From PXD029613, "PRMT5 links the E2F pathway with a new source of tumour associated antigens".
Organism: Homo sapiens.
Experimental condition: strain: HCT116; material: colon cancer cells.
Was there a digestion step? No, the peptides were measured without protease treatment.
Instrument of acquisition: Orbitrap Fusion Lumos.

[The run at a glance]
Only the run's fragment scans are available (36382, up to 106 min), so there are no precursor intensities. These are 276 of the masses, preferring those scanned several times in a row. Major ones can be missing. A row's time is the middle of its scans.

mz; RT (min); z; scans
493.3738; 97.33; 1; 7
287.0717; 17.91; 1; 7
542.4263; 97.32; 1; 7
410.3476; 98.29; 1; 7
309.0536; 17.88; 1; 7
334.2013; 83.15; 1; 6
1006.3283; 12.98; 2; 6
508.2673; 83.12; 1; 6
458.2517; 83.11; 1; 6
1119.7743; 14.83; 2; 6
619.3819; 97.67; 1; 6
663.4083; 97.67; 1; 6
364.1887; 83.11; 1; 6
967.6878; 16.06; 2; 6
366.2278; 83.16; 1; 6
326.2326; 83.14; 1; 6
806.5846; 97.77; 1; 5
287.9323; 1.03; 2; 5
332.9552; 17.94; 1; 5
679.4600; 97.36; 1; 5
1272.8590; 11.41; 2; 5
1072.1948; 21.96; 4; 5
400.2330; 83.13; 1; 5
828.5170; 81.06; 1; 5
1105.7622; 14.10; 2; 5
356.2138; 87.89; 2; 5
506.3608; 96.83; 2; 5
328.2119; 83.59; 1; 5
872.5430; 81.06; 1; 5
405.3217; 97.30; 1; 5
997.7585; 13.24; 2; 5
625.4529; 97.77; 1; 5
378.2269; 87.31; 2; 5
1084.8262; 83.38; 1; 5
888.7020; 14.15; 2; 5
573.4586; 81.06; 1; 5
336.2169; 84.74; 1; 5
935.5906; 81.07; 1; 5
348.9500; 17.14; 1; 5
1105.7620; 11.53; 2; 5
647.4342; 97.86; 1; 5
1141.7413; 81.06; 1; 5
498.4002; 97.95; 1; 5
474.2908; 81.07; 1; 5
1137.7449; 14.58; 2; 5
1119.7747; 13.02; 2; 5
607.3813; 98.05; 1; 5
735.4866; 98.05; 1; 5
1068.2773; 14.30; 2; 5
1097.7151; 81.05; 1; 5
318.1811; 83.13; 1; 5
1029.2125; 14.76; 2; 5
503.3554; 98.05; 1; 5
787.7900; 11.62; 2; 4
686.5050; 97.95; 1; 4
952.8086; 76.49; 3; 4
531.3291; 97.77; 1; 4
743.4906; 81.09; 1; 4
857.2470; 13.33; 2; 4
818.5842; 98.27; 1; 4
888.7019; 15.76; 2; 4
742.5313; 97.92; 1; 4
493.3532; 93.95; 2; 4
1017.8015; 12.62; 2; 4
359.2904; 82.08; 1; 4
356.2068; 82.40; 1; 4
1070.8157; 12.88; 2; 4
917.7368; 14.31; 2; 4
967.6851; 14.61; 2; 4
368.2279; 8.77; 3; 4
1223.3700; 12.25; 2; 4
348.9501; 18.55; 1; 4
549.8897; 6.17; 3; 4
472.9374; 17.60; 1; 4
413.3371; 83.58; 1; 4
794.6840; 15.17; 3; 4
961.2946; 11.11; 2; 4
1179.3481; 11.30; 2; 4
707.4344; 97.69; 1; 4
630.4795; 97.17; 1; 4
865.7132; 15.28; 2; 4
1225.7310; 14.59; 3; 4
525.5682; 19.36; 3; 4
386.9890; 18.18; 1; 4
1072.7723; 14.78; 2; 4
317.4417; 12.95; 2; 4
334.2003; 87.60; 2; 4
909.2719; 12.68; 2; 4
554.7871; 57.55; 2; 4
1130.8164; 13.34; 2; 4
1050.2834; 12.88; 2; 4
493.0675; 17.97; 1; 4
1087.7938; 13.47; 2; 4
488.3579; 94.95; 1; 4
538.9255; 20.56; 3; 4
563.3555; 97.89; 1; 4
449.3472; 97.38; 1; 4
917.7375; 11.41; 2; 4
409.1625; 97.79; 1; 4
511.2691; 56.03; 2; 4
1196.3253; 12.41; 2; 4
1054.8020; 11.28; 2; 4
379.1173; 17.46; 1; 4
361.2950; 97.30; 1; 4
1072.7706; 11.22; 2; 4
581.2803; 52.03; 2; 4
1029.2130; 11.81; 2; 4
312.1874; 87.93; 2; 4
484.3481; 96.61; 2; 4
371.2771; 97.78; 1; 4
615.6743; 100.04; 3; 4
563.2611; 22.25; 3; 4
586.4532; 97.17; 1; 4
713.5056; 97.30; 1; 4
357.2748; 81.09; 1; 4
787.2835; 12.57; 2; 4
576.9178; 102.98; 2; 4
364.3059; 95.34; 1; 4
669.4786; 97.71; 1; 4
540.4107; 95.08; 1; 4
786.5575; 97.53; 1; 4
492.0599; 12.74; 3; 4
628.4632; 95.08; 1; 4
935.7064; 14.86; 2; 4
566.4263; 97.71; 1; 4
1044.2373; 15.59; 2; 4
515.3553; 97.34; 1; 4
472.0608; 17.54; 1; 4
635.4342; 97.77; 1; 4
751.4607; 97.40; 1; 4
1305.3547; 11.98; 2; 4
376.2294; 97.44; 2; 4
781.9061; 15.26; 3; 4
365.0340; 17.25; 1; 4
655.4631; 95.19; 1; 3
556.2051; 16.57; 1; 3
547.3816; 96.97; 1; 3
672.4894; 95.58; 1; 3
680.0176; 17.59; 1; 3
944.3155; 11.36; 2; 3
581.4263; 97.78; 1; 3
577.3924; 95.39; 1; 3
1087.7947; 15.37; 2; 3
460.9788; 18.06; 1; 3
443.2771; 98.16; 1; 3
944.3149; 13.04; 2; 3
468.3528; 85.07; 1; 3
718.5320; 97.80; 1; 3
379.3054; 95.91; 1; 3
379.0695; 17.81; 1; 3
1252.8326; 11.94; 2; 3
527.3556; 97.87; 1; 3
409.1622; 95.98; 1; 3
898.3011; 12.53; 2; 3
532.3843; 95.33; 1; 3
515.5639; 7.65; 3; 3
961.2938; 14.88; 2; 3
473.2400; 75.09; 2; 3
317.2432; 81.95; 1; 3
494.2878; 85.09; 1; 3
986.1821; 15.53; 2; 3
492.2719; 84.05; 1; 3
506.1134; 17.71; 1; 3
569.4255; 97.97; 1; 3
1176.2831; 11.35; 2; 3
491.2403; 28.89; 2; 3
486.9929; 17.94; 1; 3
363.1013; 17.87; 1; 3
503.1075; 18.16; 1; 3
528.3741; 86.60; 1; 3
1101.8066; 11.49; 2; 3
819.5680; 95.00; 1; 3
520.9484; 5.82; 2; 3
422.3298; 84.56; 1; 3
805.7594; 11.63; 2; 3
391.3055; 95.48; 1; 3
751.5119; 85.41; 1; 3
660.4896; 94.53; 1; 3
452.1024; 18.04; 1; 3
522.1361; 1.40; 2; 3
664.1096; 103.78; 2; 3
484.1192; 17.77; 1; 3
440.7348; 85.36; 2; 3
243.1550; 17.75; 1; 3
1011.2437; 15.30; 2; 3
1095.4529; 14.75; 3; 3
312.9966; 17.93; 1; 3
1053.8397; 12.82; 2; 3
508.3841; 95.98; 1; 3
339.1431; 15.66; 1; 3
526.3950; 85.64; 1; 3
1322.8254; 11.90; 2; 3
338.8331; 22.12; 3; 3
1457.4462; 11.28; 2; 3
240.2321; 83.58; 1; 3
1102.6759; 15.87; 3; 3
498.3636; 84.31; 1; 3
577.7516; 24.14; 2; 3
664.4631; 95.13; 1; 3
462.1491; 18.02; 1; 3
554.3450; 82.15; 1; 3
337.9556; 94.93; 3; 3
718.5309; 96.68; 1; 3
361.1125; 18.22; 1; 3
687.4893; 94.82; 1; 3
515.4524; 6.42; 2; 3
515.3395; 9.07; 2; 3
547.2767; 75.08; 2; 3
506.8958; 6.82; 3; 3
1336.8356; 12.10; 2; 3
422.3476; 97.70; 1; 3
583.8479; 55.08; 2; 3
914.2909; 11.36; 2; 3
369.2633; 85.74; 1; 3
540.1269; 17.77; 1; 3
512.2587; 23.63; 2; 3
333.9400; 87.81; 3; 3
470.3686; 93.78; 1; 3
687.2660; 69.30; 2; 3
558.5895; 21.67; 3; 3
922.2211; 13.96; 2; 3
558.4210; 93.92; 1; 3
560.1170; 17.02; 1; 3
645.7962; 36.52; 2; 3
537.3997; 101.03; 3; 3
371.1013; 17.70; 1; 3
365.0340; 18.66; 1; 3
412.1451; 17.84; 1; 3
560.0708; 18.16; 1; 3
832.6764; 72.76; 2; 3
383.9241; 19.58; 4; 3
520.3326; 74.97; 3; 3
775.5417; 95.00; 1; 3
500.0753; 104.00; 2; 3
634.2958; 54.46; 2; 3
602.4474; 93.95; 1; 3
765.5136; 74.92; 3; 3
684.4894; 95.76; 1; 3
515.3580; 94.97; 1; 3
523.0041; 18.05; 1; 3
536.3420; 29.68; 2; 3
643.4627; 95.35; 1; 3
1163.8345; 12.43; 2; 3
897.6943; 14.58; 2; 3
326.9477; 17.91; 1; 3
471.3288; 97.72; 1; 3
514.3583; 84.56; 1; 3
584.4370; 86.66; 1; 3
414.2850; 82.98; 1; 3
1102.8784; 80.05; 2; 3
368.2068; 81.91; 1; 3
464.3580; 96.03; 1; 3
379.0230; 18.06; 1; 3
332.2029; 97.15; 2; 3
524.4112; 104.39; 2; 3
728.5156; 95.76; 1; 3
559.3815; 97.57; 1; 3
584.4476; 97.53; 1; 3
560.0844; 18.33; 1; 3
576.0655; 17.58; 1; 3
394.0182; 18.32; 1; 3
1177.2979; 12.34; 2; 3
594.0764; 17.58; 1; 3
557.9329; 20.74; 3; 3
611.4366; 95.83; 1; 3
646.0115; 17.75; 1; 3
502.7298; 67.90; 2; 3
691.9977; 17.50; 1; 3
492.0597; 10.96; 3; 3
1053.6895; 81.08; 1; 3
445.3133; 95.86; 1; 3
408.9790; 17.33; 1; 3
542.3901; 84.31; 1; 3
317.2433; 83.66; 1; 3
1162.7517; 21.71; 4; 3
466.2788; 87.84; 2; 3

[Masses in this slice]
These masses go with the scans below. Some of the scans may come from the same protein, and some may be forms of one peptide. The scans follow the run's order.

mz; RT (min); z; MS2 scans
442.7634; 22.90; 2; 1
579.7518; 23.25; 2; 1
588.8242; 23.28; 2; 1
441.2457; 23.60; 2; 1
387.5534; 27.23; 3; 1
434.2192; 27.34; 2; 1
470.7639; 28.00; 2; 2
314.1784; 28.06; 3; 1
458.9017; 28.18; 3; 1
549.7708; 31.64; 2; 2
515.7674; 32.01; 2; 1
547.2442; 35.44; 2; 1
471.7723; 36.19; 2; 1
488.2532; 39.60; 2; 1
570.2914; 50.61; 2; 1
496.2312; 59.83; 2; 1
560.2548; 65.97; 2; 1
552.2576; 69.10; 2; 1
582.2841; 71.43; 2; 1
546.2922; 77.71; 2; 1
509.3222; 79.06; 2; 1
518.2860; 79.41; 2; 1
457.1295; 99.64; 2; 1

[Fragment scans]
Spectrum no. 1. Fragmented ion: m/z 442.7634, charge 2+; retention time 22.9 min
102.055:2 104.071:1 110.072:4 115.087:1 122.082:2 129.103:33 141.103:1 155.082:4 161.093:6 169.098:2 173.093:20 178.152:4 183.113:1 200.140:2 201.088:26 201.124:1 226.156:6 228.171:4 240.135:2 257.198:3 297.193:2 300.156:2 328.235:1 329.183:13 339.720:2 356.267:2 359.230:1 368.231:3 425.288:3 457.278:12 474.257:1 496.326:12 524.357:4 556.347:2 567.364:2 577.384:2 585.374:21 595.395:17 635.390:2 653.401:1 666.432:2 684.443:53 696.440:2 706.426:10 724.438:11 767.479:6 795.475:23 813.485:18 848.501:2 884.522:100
What each peak is:
161.093,y2 +AA
329.183,y4 +PA
457.278,y5 +K
585.374,y6 +K
684.443,y7 +V
813.485,y8 +E
201.088,b2 +AE
300.156,b3 +V
556.347,b5 +KK
653.401,b6 +P
724.438,b7 +A
795.475,b8 +A
635.390,b6-H2O
706.426,b7-H2O
173.093,a2
696.440,a7
767.479,a8
884.522,p
141.103,internal PA-CO
169.098,internal PA
226.156,internal KP
228.171,internal VK
240.135,internal PAA
257.198,internal KK
297.193,internal KPA
356.267,internal VKK
368.231,internal KPAA
425.288,internal KKPA
102.055,E immonium
Possible identities:
  AEVKKPAAA (prob. 99%)

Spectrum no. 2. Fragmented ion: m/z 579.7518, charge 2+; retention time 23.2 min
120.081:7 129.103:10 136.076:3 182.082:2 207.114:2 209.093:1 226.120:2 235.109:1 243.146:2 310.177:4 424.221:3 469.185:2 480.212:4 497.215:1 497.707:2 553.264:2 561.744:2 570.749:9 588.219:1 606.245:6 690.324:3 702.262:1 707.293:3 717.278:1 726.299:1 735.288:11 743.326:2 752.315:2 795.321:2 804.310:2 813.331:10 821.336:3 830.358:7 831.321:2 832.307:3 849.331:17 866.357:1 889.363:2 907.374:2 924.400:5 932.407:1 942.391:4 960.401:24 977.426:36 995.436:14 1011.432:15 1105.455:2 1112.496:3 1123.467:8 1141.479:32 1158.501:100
What each peak is: -
Possible identities: unassigned

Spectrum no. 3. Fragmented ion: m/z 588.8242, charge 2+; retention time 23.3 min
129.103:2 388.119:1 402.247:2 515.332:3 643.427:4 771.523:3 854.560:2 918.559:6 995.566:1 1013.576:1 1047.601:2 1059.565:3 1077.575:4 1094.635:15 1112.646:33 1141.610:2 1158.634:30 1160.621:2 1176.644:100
What each peak is:
402.247,y3 +RQV
515.332,y4 +I
643.427,y5 +K
771.523,y6 +K
918.559,y7 +M(+15.99)
1047.601,y8 +E
1059.565,b8
854.560,y7-CH4SO
388.119,b3-H2O
995.566,b8-CH4SO
1176.644,p
Possible identities:
  EEM(+15.99)KKIRQV (prob. 90%)

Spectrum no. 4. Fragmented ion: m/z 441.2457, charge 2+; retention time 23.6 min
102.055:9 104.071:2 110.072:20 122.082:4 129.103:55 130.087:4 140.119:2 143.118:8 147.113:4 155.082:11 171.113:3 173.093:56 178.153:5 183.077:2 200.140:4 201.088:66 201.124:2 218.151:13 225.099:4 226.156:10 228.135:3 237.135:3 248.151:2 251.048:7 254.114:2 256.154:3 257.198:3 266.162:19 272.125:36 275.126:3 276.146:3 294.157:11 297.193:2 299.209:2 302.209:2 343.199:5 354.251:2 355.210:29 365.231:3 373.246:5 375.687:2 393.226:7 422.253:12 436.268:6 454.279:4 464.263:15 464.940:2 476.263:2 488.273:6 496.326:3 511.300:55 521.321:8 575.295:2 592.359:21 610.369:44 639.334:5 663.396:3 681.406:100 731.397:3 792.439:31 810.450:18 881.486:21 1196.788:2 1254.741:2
What each peak is:
218.151,y2 +KA
355.210,y3 +H
454.279,y4 +V
511.300,y5 +G
256.154,y5++
610.369,y6 +V
681.406,y7 +A
810.450,y8 +E
201.088,b2 +AE
272.125,b3 +A
792.439,b8
200.140,y2-H2O
201.124,y2-NH3
436.268,y4-H2O
183.077,b2-H2O
254.114,b3-H2O
173.093,a2
881.486,p
143.118,internal AV-CO
171.113,internal AV
228.135,internal AVG
237.135,internal VH
266.162,internal HK
294.157,internal GVH
365.231,internal VHK
393.226,internal VGVH
422.253,internal GVHK
102.055,E immonium
110.072,H immonium
Possible identities:
  AEAVGVHKA (prob. 99%)

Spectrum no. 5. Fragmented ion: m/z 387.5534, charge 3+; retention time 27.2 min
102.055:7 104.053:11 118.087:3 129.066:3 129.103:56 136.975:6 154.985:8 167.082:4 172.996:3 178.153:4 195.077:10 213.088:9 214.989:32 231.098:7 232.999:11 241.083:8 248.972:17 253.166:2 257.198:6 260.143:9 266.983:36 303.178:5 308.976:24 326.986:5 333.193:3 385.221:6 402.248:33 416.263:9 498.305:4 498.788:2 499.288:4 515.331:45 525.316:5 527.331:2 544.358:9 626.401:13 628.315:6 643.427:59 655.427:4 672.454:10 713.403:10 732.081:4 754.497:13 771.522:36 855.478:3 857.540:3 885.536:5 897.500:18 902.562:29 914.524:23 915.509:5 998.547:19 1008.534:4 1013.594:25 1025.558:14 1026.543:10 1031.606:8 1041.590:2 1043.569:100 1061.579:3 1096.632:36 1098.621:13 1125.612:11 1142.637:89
Against scan 3, this peptide measures about 16.00 Da lighter. Shared peaks include scan 3's y3, y4, y5 and y6. Shifted by that mass: that scan's b8 to 1043.569, y7 to 902.562, y8 to 1031.606.
What each peak is:
118.087,y1 +V
402.248,y3 +RQ
515.331,y4 +I
643.427,y5 +K
771.522,y6 +K
902.562,y7 +M
1031.606,y8 +E
915.509,b7
1043.569,b8 +Q
385.221,y3-NH3
498.305,y4-NH3
626.401,y5-NH3
754.497,y6-NH3
885.536,y7-NH3
1013.594,y8-H2O
241.083,b2-H2O
628.315,b5-H2O
897.500,b7-H2O
1025.558,b8-H2O
1026.543,b8-NH3
102.055,a1
231.098,a2
257.198,internal KK
260.143,internal MK
104.053,M immonium
Possible identities:
  EEMKKIRQV (prob. 99%)

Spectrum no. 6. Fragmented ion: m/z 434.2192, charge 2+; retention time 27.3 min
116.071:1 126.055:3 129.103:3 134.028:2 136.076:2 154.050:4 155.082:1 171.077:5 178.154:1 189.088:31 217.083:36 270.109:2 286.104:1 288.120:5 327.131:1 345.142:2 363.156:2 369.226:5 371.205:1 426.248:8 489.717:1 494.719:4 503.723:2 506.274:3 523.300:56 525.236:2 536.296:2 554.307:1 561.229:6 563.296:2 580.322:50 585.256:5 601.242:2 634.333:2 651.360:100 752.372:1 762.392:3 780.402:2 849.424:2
What each peak is:
116.071,y1 +P
369.226,y3 +PR
426.248,y4 +G
523.300,y5 +P
580.322,y6 +G
651.360,y7 +A
780.402,y8 +E
217.083,b2 +SE
288.120,b3 +A
345.142,b4 +G
752.372,b8
506.274,y5-NH3
563.296,y6-NH3
634.333,y7-NH3
762.392,y8-H2O
270.109,b3-H2O
327.131,b4-H2O
189.088,a2
155.082,internal GP
Possible identities:
  SEAGPGPRP (prob. 99%)

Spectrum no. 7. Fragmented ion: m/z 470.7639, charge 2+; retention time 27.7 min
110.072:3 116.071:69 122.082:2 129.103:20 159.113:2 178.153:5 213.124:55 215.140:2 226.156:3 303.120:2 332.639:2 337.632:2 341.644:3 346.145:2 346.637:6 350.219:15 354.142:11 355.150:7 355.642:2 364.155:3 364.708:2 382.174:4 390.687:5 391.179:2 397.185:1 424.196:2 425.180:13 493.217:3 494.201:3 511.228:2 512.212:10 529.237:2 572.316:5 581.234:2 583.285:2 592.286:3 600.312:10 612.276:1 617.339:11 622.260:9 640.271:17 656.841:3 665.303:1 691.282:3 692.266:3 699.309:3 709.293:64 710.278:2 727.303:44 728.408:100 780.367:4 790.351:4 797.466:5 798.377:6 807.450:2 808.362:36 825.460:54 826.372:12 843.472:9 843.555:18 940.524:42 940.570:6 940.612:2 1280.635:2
What each peak is:
116.071,y1 +P
213.124,y2 +P
600.312,b6
728.408,b7 +K
364.708,b7++
825.460,b8 +P
583.285,b6-NH3
807.450,b8-H2O
572.316,a6
797.466,a8
940.524,p
Possible identities:
  GERSGLKPP (prob. 85%)

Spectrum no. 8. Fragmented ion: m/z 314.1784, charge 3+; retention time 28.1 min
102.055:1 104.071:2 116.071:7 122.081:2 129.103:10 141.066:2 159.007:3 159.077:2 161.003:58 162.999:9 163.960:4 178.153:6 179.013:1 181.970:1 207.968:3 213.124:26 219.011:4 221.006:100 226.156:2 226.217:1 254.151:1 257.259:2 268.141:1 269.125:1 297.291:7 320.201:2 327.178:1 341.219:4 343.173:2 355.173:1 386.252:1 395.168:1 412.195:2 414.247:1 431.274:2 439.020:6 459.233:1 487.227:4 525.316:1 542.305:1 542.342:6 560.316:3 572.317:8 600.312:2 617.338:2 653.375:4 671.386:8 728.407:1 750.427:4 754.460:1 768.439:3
The same neutral mass as scan 7, at another charge and at about the same time. The peaks in common include scan 7's b6, b7, y1 and y2.
What each peak is:
116.071,y1 +P
213.124,y2 +P
341.219,y3 +K
754.460,y7
343.173,b3 +GER
487.227,b5 +SG
600.312,b6 +L
728.407,b7 +K
412.195,b4-H2O
159.077,a2
459.233,a5
572.317,a6
102.055,E immonium
Possible identities:
  GERSGLKPP (prob. 99%)

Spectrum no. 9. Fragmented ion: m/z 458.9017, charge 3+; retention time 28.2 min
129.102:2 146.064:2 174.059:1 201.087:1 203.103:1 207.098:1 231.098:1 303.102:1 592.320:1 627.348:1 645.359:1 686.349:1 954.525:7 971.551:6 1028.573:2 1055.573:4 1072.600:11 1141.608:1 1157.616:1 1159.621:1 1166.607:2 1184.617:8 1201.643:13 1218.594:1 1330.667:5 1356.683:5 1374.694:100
What each peak is:
971.551,y8
1072.600,y9 +T
1201.643,y10 +E
174.059,b1 +(+42.01)-M
303.102,b2 +E
954.525,y8-NH3
1055.573,y9-NH3
1184.617,y10-NH3
592.320,y10-H2O++
146.064,a1
1374.694,p
Possible identities:
  (+42.01)-METPSQRRATR (prob. 90%)

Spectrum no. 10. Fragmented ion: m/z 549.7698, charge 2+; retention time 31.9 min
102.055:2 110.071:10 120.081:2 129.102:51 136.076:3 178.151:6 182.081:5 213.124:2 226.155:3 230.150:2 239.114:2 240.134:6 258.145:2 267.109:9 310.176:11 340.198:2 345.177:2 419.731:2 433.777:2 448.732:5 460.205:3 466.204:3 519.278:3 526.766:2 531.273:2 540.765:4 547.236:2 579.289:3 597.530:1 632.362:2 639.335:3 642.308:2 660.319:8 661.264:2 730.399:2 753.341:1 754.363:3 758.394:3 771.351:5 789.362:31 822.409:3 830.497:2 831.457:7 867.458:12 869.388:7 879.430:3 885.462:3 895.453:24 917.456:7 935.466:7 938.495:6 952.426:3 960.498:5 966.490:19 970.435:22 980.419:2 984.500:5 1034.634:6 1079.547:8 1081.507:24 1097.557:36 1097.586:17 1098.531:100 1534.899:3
What each peak is:
182.081,y1 +Y
310.176,y2 +K
639.335,y5 +SLE
754.363,y6 +D
869.388,y7 +D
970.435,y8 +T
230.150,b2 +KT
345.177,b3 +D
460.205,b4 +D
547.236,b5 +S
660.319,b6 +L
789.362,b7 +E
917.456,b8 +K
952.426,y8-H2O
213.124,b2-NH3
642.308,b6-H2O
771.351,b7-H2O
540.765,p-H2O++
1098.531,p
102.055,E immonium
136.076,Y immonium
Possible identities:
  KTDDSLEKY (prob. 99%)

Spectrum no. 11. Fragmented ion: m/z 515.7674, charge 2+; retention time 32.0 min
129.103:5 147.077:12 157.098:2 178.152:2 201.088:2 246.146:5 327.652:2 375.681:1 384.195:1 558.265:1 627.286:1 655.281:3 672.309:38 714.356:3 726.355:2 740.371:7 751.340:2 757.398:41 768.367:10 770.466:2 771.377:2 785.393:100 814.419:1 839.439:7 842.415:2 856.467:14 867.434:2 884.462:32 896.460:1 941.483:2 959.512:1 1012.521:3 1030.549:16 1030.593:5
What each peak is:
147.077,y2 +GA
246.146,y3 +V
201.088,b2 +AE
558.265,b5 +RNS
672.309,b6 +N
785.393,b7 +L
884.462,b8 +V
941.483,b9 +G
655.281,b6-NH3
327.652,b6-H2O++
768.367,b7-NH3
384.195,b7-H2O++
867.434,b8-NH3
757.398,a7
856.467,a8
129.103,internal VG-CO
157.098,internal VG
Possible identities:
  AERNSNLVGA (prob. 99%)

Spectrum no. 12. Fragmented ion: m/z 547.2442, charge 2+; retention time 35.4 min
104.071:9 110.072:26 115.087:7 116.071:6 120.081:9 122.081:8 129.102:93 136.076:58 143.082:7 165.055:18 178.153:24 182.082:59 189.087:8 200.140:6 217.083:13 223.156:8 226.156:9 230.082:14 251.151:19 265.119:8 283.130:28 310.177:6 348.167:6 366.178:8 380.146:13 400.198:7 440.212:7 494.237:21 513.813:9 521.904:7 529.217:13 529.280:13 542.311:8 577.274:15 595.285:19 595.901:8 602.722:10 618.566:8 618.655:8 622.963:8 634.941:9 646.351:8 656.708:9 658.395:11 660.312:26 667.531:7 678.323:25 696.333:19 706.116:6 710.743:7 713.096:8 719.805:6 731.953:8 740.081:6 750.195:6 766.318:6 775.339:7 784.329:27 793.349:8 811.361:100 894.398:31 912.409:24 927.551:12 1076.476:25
What each peak is:
182.082,y1 +Y
283.130,y2 +T
251.151,b2 +HL
366.178,b3 +D
494.237,b4 +Q
595.285,b5 +T
696.333,b6 +T
811.361,b7 +D
912.409,b8 +T
265.119,y2-H2O
380.146,y3-H2O
348.167,b3-H2O
577.274,b5-H2O
678.323,b6-H2O
793.349,b7-H2O
894.398,b8-H2O
223.156,a2
189.087,internal TD-CO
217.083,internal TD
110.072,H immonium
136.076,Y immonium
Possible identities:
  HLDQTTDTY (prob. 99%)

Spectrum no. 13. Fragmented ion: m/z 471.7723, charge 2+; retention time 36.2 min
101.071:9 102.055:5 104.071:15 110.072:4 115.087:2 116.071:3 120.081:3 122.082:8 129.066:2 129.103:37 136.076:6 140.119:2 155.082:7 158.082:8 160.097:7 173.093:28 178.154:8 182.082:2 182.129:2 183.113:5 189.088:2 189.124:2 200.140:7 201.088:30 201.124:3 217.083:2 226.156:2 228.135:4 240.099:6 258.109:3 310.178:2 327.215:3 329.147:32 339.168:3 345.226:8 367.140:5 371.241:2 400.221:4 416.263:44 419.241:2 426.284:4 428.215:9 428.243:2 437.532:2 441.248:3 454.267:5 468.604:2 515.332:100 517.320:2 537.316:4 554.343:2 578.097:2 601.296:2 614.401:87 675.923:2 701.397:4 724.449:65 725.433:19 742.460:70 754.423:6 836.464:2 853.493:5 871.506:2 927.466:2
What each peak is:
189.124,y2 +VA
345.226,y3 +R
416.263,y4 +A
515.332,y5 +V
614.401,y6 +V
742.460,y7 +Q
871.506,y8 +E
201.088,b2 +AE
329.147,b3 +Q
428.215,b4 +V
754.423,b7 +VAR
853.493,b8 +V
327.215,y3-H2O
725.433,y7-NH3
836.464,b8-NH3
173.093,a2
400.221,a4
200.140,internal QV-CO
228.135,internal QV
240.099,internal EQ-H2O
258.109,internal EQ
426.284,internal VVAR
101.071,Q immonium
102.055,E immonium
Possible identities:
  AEQVVARVA (prob. 99%)

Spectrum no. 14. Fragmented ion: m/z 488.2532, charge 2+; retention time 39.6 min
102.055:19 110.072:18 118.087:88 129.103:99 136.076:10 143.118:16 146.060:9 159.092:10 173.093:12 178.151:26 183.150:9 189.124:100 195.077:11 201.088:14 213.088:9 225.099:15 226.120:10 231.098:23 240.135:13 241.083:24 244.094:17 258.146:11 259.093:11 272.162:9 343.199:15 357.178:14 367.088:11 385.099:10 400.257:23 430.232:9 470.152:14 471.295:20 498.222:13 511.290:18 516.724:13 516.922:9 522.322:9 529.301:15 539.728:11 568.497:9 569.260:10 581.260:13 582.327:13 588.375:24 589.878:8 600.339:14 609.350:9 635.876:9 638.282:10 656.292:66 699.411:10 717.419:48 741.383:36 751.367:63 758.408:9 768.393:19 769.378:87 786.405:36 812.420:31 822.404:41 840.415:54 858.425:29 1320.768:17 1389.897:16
What each peak is:
118.087,y1 +V
189.124,y2 +A
588.375,y6
717.419,y7 +E
259.093,b2 +EE
858.425,b8
699.411,y7-H2O
241.083,b2-H2O
498.222,b4-H2O
656.292,b6-H2O
769.378,b7-H2O
840.415,b8-H2O
102.055,a1
231.098,a2
240.135,internal EK-H2O
258.146,internal EK
272.162,internal TGL
343.199,internal TGLA
400.257,internal KTGL
Possible identities:
  EEEKTGLAV (prob. 95%)

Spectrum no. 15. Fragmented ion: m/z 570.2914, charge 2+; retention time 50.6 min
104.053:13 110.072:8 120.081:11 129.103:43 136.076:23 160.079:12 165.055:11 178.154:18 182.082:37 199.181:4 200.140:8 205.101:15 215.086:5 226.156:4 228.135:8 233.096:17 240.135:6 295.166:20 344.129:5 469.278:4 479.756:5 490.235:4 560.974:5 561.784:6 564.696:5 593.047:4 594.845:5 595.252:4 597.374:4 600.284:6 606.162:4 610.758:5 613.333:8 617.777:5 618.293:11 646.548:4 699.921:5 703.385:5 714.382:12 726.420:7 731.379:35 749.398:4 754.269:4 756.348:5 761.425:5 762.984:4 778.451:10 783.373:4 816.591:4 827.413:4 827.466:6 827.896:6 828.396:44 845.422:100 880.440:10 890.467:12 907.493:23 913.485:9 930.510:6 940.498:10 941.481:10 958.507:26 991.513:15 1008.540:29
What each peak is:
182.082,y1 +Y
295.166,y2 +L
778.451,y6
907.493,y7 +E
1008.540,y8 +T
233.096,b2 +MT
490.235,b4 +EK
618.293,b5 +Q
731.379,b6 +L
845.422,b7 +N
958.507,b8 +L
479.756,b8++
761.425,y6-NH3
890.467,y7-NH3
991.513,y8-NH3
215.086,b2-H2O
344.129,b3-H2O
600.284,b5-H2O
827.413,b7-H2O
828.396,b7-NH3
940.498,b8-H2O
941.481,b8-NH3
205.101,a2
703.385,a6
930.510,a8
561.784,p-NH3++
200.140,internal LN-CO
228.135,internal LN
469.278,internal QLNL
104.053,M immonium
136.076,Y immonium
Possible identities:
  MTEKQLNLY (prob. 99%)

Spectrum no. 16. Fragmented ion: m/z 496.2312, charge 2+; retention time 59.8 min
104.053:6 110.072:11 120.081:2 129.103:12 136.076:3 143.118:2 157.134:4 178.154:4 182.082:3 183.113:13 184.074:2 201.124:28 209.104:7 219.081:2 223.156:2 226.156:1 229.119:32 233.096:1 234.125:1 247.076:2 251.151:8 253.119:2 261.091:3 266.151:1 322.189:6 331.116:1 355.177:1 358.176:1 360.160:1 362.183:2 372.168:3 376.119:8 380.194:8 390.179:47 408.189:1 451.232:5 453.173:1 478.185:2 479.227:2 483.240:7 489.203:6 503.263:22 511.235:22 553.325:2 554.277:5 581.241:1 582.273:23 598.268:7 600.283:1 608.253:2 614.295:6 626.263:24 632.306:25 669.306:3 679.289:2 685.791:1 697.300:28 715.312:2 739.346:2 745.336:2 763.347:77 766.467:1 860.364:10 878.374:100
What each peak is:
182.082,y1 +Y
253.119,y2 +A
390.179,y3 +H
503.263,y4 +I
632.306,y5 +E
763.347,y6 +M
878.374,y7 +D
229.119,b2 +LD
360.160,b3 +M
489.203,b4 +E
739.346,b6 +IH
372.168,y3-H2O
614.295,y5-H2O
745.336,y6-H2O
860.364,y7-H2O
201.124,a2
209.104,internal HA
219.081,internal DM-CO
223.156,internal IH-CO
233.096,internal ME-CO
247.076,internal DM
251.151,internal IH
261.091,internal ME
322.189,internal IHA
362.183,internal EIH-H2O
376.119,internal DME
380.194,internal EIH
451.232,internal EIHA
511.235,internal MEIH
104.053,M immonium
110.072,H immonium
136.076,Y immonium
Possible identities:
  LDMEIHAY (prob. 99%)

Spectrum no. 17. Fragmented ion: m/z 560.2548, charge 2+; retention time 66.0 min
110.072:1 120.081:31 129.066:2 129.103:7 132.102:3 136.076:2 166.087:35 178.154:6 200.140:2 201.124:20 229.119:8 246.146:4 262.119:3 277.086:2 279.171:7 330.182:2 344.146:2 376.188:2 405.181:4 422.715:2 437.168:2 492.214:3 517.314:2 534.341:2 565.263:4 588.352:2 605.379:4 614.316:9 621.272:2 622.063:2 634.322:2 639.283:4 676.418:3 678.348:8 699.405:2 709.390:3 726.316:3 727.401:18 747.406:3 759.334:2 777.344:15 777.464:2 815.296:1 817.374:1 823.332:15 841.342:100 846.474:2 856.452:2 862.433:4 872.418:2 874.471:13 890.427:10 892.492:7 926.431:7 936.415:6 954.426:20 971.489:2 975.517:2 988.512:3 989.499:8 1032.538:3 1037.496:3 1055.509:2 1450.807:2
What each peak is:
166.087,y1 +F
279.171,y2 +L
277.086,b2 +M(+15.99)E
405.181,b3 +K
492.214,b4 +S
639.283,b5 +F
726.316,b6 +S
841.342,b7 +D
954.426,b8 +L
376.188,y3-H2O
621.272,b5-H2O
777.344,b7-CH4SO
823.332,b7-H2O
890.427,b8-CH4SO
936.415,b8-H2O
926.431,a8
201.124,internal DL-CO
229.119,internal DL
437.168,internal SFSD
120.081,F immonium
Possible identities:
  M(+15.99)EKSFSDLF (prob. 99%)

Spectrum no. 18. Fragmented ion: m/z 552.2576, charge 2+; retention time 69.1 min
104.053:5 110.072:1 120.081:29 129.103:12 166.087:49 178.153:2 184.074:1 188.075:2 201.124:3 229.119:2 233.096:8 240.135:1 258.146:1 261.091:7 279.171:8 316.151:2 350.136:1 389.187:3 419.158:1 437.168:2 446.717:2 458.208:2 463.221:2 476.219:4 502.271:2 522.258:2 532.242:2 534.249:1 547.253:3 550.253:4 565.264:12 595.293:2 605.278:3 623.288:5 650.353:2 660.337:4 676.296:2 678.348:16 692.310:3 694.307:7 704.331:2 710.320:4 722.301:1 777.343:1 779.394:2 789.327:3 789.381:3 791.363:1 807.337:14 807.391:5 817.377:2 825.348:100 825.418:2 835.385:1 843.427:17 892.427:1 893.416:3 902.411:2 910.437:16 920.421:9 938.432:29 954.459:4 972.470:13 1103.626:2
Against scan 17, this peptide measures about 15.99 Da lighter. The peaks in common include that scan's y1 and y2. Shifted by that mass: that scan's b2 to 261.091, b3 to 389.187, b4 to 476.219, b5 to 623.288, b6 to 710.320.
What each peak is:
166.087,y1 +F
279.171,y2 +L
843.427,y7
972.470,y8 +E
261.091,b2 +ME
389.187,b3 +K
476.219,b4 +S
623.288,b5 +F
710.320,b6 +S
825.348,b7 +D
938.432,b8 +L
463.221,y4-H2O
825.418,y7-H2O
954.459,y8-H2O
458.208,b4-H2O
605.278,b5-H2O
692.310,b6-H2O
807.337,b7-H2O
920.421,b8-H2O
233.096,a2
595.293,a5
910.437,a8
201.124,internal DL-CO
229.119,internal DL
240.135,internal EK-H2O
258.146,internal EK
316.151,internal SDL
350.136,internal FSD
437.168,internal SFSD
104.053,M immonium
120.081,F immonium
Possible identities:
  MEKSFSDLF (prob. 99%)

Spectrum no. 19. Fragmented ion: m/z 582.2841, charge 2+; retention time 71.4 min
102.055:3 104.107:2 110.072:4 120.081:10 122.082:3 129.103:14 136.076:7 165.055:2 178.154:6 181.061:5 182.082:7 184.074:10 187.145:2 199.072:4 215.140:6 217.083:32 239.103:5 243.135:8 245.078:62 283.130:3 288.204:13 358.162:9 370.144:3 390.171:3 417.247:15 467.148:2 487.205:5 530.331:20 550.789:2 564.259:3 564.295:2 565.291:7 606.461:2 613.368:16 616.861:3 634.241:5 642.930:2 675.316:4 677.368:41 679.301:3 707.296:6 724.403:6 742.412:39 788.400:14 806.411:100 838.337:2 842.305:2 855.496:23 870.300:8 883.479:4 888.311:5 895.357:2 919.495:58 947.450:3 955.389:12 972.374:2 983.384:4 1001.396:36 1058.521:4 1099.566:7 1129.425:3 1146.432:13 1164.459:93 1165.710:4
What each peak is:
288.204,y2 +RL
417.247,y3 +E
530.331,y4 +L
677.368,y5 +M(+15.99)
806.411,y6 +E
919.495,y7 +I
245.078,b2 +DE
358.162,b3 +I
487.205,b4 +E
634.241,b5 +M(+15.99)
613.368,y5-CH4SO
742.412,y6-CH4SO
788.400,y6-H2O
855.496,y7-CH4SO
217.083,a2
215.140,internal EI-CO
243.135,internal EI
390.171,internal IEM(+15.99)
102.055,E immonium
Possible identities:
  DEIEM(+15.99)LERL (prob. 99%)

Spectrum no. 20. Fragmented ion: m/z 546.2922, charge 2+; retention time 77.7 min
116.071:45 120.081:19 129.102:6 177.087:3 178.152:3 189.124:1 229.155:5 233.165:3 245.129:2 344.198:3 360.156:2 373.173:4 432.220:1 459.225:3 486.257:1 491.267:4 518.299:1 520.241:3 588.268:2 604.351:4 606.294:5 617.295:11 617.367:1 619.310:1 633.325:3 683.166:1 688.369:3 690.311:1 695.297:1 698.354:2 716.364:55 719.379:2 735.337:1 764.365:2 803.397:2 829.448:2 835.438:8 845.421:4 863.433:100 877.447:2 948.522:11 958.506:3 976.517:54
What each peak is:
116.071,y1 +P
229.155,y2 +I
373.173,b3 +KED
617.295,b5 +PF
716.364,b6 +V
863.433,b7 +F
432.220,b7++
976.517,b8 +I
698.354,b6-H2O
845.421,b7-H2O
958.506,b8-H2O
688.369,a6
835.438,a7
948.522,a8
245.129,internal PF
344.198,internal PFV
360.156,internal DPF
459.225,internal DPFV
491.267,internal PFVF
604.351,internal PFVFI
120.081,F immonium
Possible identities:
  KEDPFVFIP (prob. 99%)

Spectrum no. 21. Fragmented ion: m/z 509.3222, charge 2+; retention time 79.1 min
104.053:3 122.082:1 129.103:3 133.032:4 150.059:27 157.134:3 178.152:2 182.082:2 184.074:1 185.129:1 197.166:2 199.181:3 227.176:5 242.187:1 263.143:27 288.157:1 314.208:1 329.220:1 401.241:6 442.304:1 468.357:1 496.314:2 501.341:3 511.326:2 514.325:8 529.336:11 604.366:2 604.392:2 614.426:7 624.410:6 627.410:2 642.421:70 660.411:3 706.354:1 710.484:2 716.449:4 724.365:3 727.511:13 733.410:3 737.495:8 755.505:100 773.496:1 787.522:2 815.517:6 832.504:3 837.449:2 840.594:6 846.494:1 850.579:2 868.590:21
What each peak is:
150.059,y1 +M
263.143,y2 +L
242.187,b2 +KL
329.220,b3 +S
529.336,b5 +SL
642.421,b6 +I
755.505,b7 +I
868.590,b8 +L
511.326,b5-H2O
624.410,b6-H2O
737.495,b7-H2O
850.579,b8-H2O
501.341,a5
614.426,a6
727.511,a7
840.594,a8
199.181,internal LI-CO
227.176,internal LI
288.157,internal LSS
314.208,internal SLI
401.241,internal LSSL
104.053,M immonium
Possible identities:
  KLSSLIILM (prob. 95%)

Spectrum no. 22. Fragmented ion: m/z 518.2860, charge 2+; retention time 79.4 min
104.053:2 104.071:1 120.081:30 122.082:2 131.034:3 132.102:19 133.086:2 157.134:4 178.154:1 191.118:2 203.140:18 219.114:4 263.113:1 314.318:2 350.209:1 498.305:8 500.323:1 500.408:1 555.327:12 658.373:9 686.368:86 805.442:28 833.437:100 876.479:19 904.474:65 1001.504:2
What each peak is:
132.102,y1 +I
203.140,y2 +A
350.209,y3 +F
498.305,b4
555.327,b5 +G
686.368,b6 +M
833.437,b7 +F
904.474,b8 +A
658.373,a6
805.442,a7
876.479,a8
191.118,internal FA-CO
219.114,internal FA
104.053,M immonium
120.081,F immonium
Possible identities:
  RILDGMFAI (prob. 99%)

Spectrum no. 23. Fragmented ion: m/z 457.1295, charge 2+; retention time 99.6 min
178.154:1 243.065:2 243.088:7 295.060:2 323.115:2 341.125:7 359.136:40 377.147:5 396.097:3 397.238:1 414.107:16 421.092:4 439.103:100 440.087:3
What each peak is: -
Possible identities: unknown

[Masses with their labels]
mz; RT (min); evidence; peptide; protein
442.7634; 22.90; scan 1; AEVKKPAAA; SERPINH1
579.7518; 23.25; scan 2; unassigned; -
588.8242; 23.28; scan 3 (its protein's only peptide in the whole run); EEM(+15.99)KKIRQV; CNOT7 (rests on one peptide)
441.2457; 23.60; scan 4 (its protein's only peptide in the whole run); AEAVGVHKA; ELFN1 (rests on one peptide)
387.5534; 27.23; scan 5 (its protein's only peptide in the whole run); EEMKKIRQV; CNOT7 (rests on one peptide)
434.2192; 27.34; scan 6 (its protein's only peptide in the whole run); SEAGPGPRP; MSH6 (rests on one peptide)
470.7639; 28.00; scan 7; GERSGLKPP; TACC3
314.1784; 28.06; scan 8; GERSGLKPP; TACC3
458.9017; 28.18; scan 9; (+42.01)-METPSQRRATR; LMNA
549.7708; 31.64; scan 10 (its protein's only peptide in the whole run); KTDDSLEKY; CHD9 (rests on one peptide)
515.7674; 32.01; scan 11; AERNSNLVGA; LMNA
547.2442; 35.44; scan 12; HLDQTTDTY; ESPL1
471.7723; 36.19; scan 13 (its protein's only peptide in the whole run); AEQVVARVA; SEMA4C (rests on one peptide)
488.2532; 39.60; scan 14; EEEKTGLAV; TCOF1
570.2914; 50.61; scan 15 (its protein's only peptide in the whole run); MTEKQLNLY; SDHAF2 (rests on one peptide)
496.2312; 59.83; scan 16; LDMEIHAY; LMNA
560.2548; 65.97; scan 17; M(+15.99)EKSFSDLF; TACC3
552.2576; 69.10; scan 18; MEKSFSDLF; TACC3
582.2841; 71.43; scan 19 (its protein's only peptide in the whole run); DEIEM(+15.99)LERL; GRIN2D (rests on one peptide)
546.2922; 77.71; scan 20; KEDPFVFIP; NSUN2
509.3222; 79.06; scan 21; KLSSLIILM; SERPINH1
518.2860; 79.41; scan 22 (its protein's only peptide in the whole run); RILDGMFAI; HARS1 (rests on one peptide)
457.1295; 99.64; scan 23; unassigned; -

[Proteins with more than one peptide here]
- Scans 1 and 21: 2 peptides of Serpin H1 (SERPINH1, P50454). These scans cover residues 19-27 and 263-271 of its 418 residues.
- Scans 7, 8, 17 and 18: 2 peptides of Transforming acidic coiled-coil-containing protein 3 (TACC3, Q9Y6A5). These scans cover residues 358-366 and 718-726 of its 838 residues.
- Scans 9, 11 and 16: 3 peptides of Prelamin-A/C (LMNA, P02545). These scans cover residues 1-11, 278-287 and 369-376 of its 664 residues.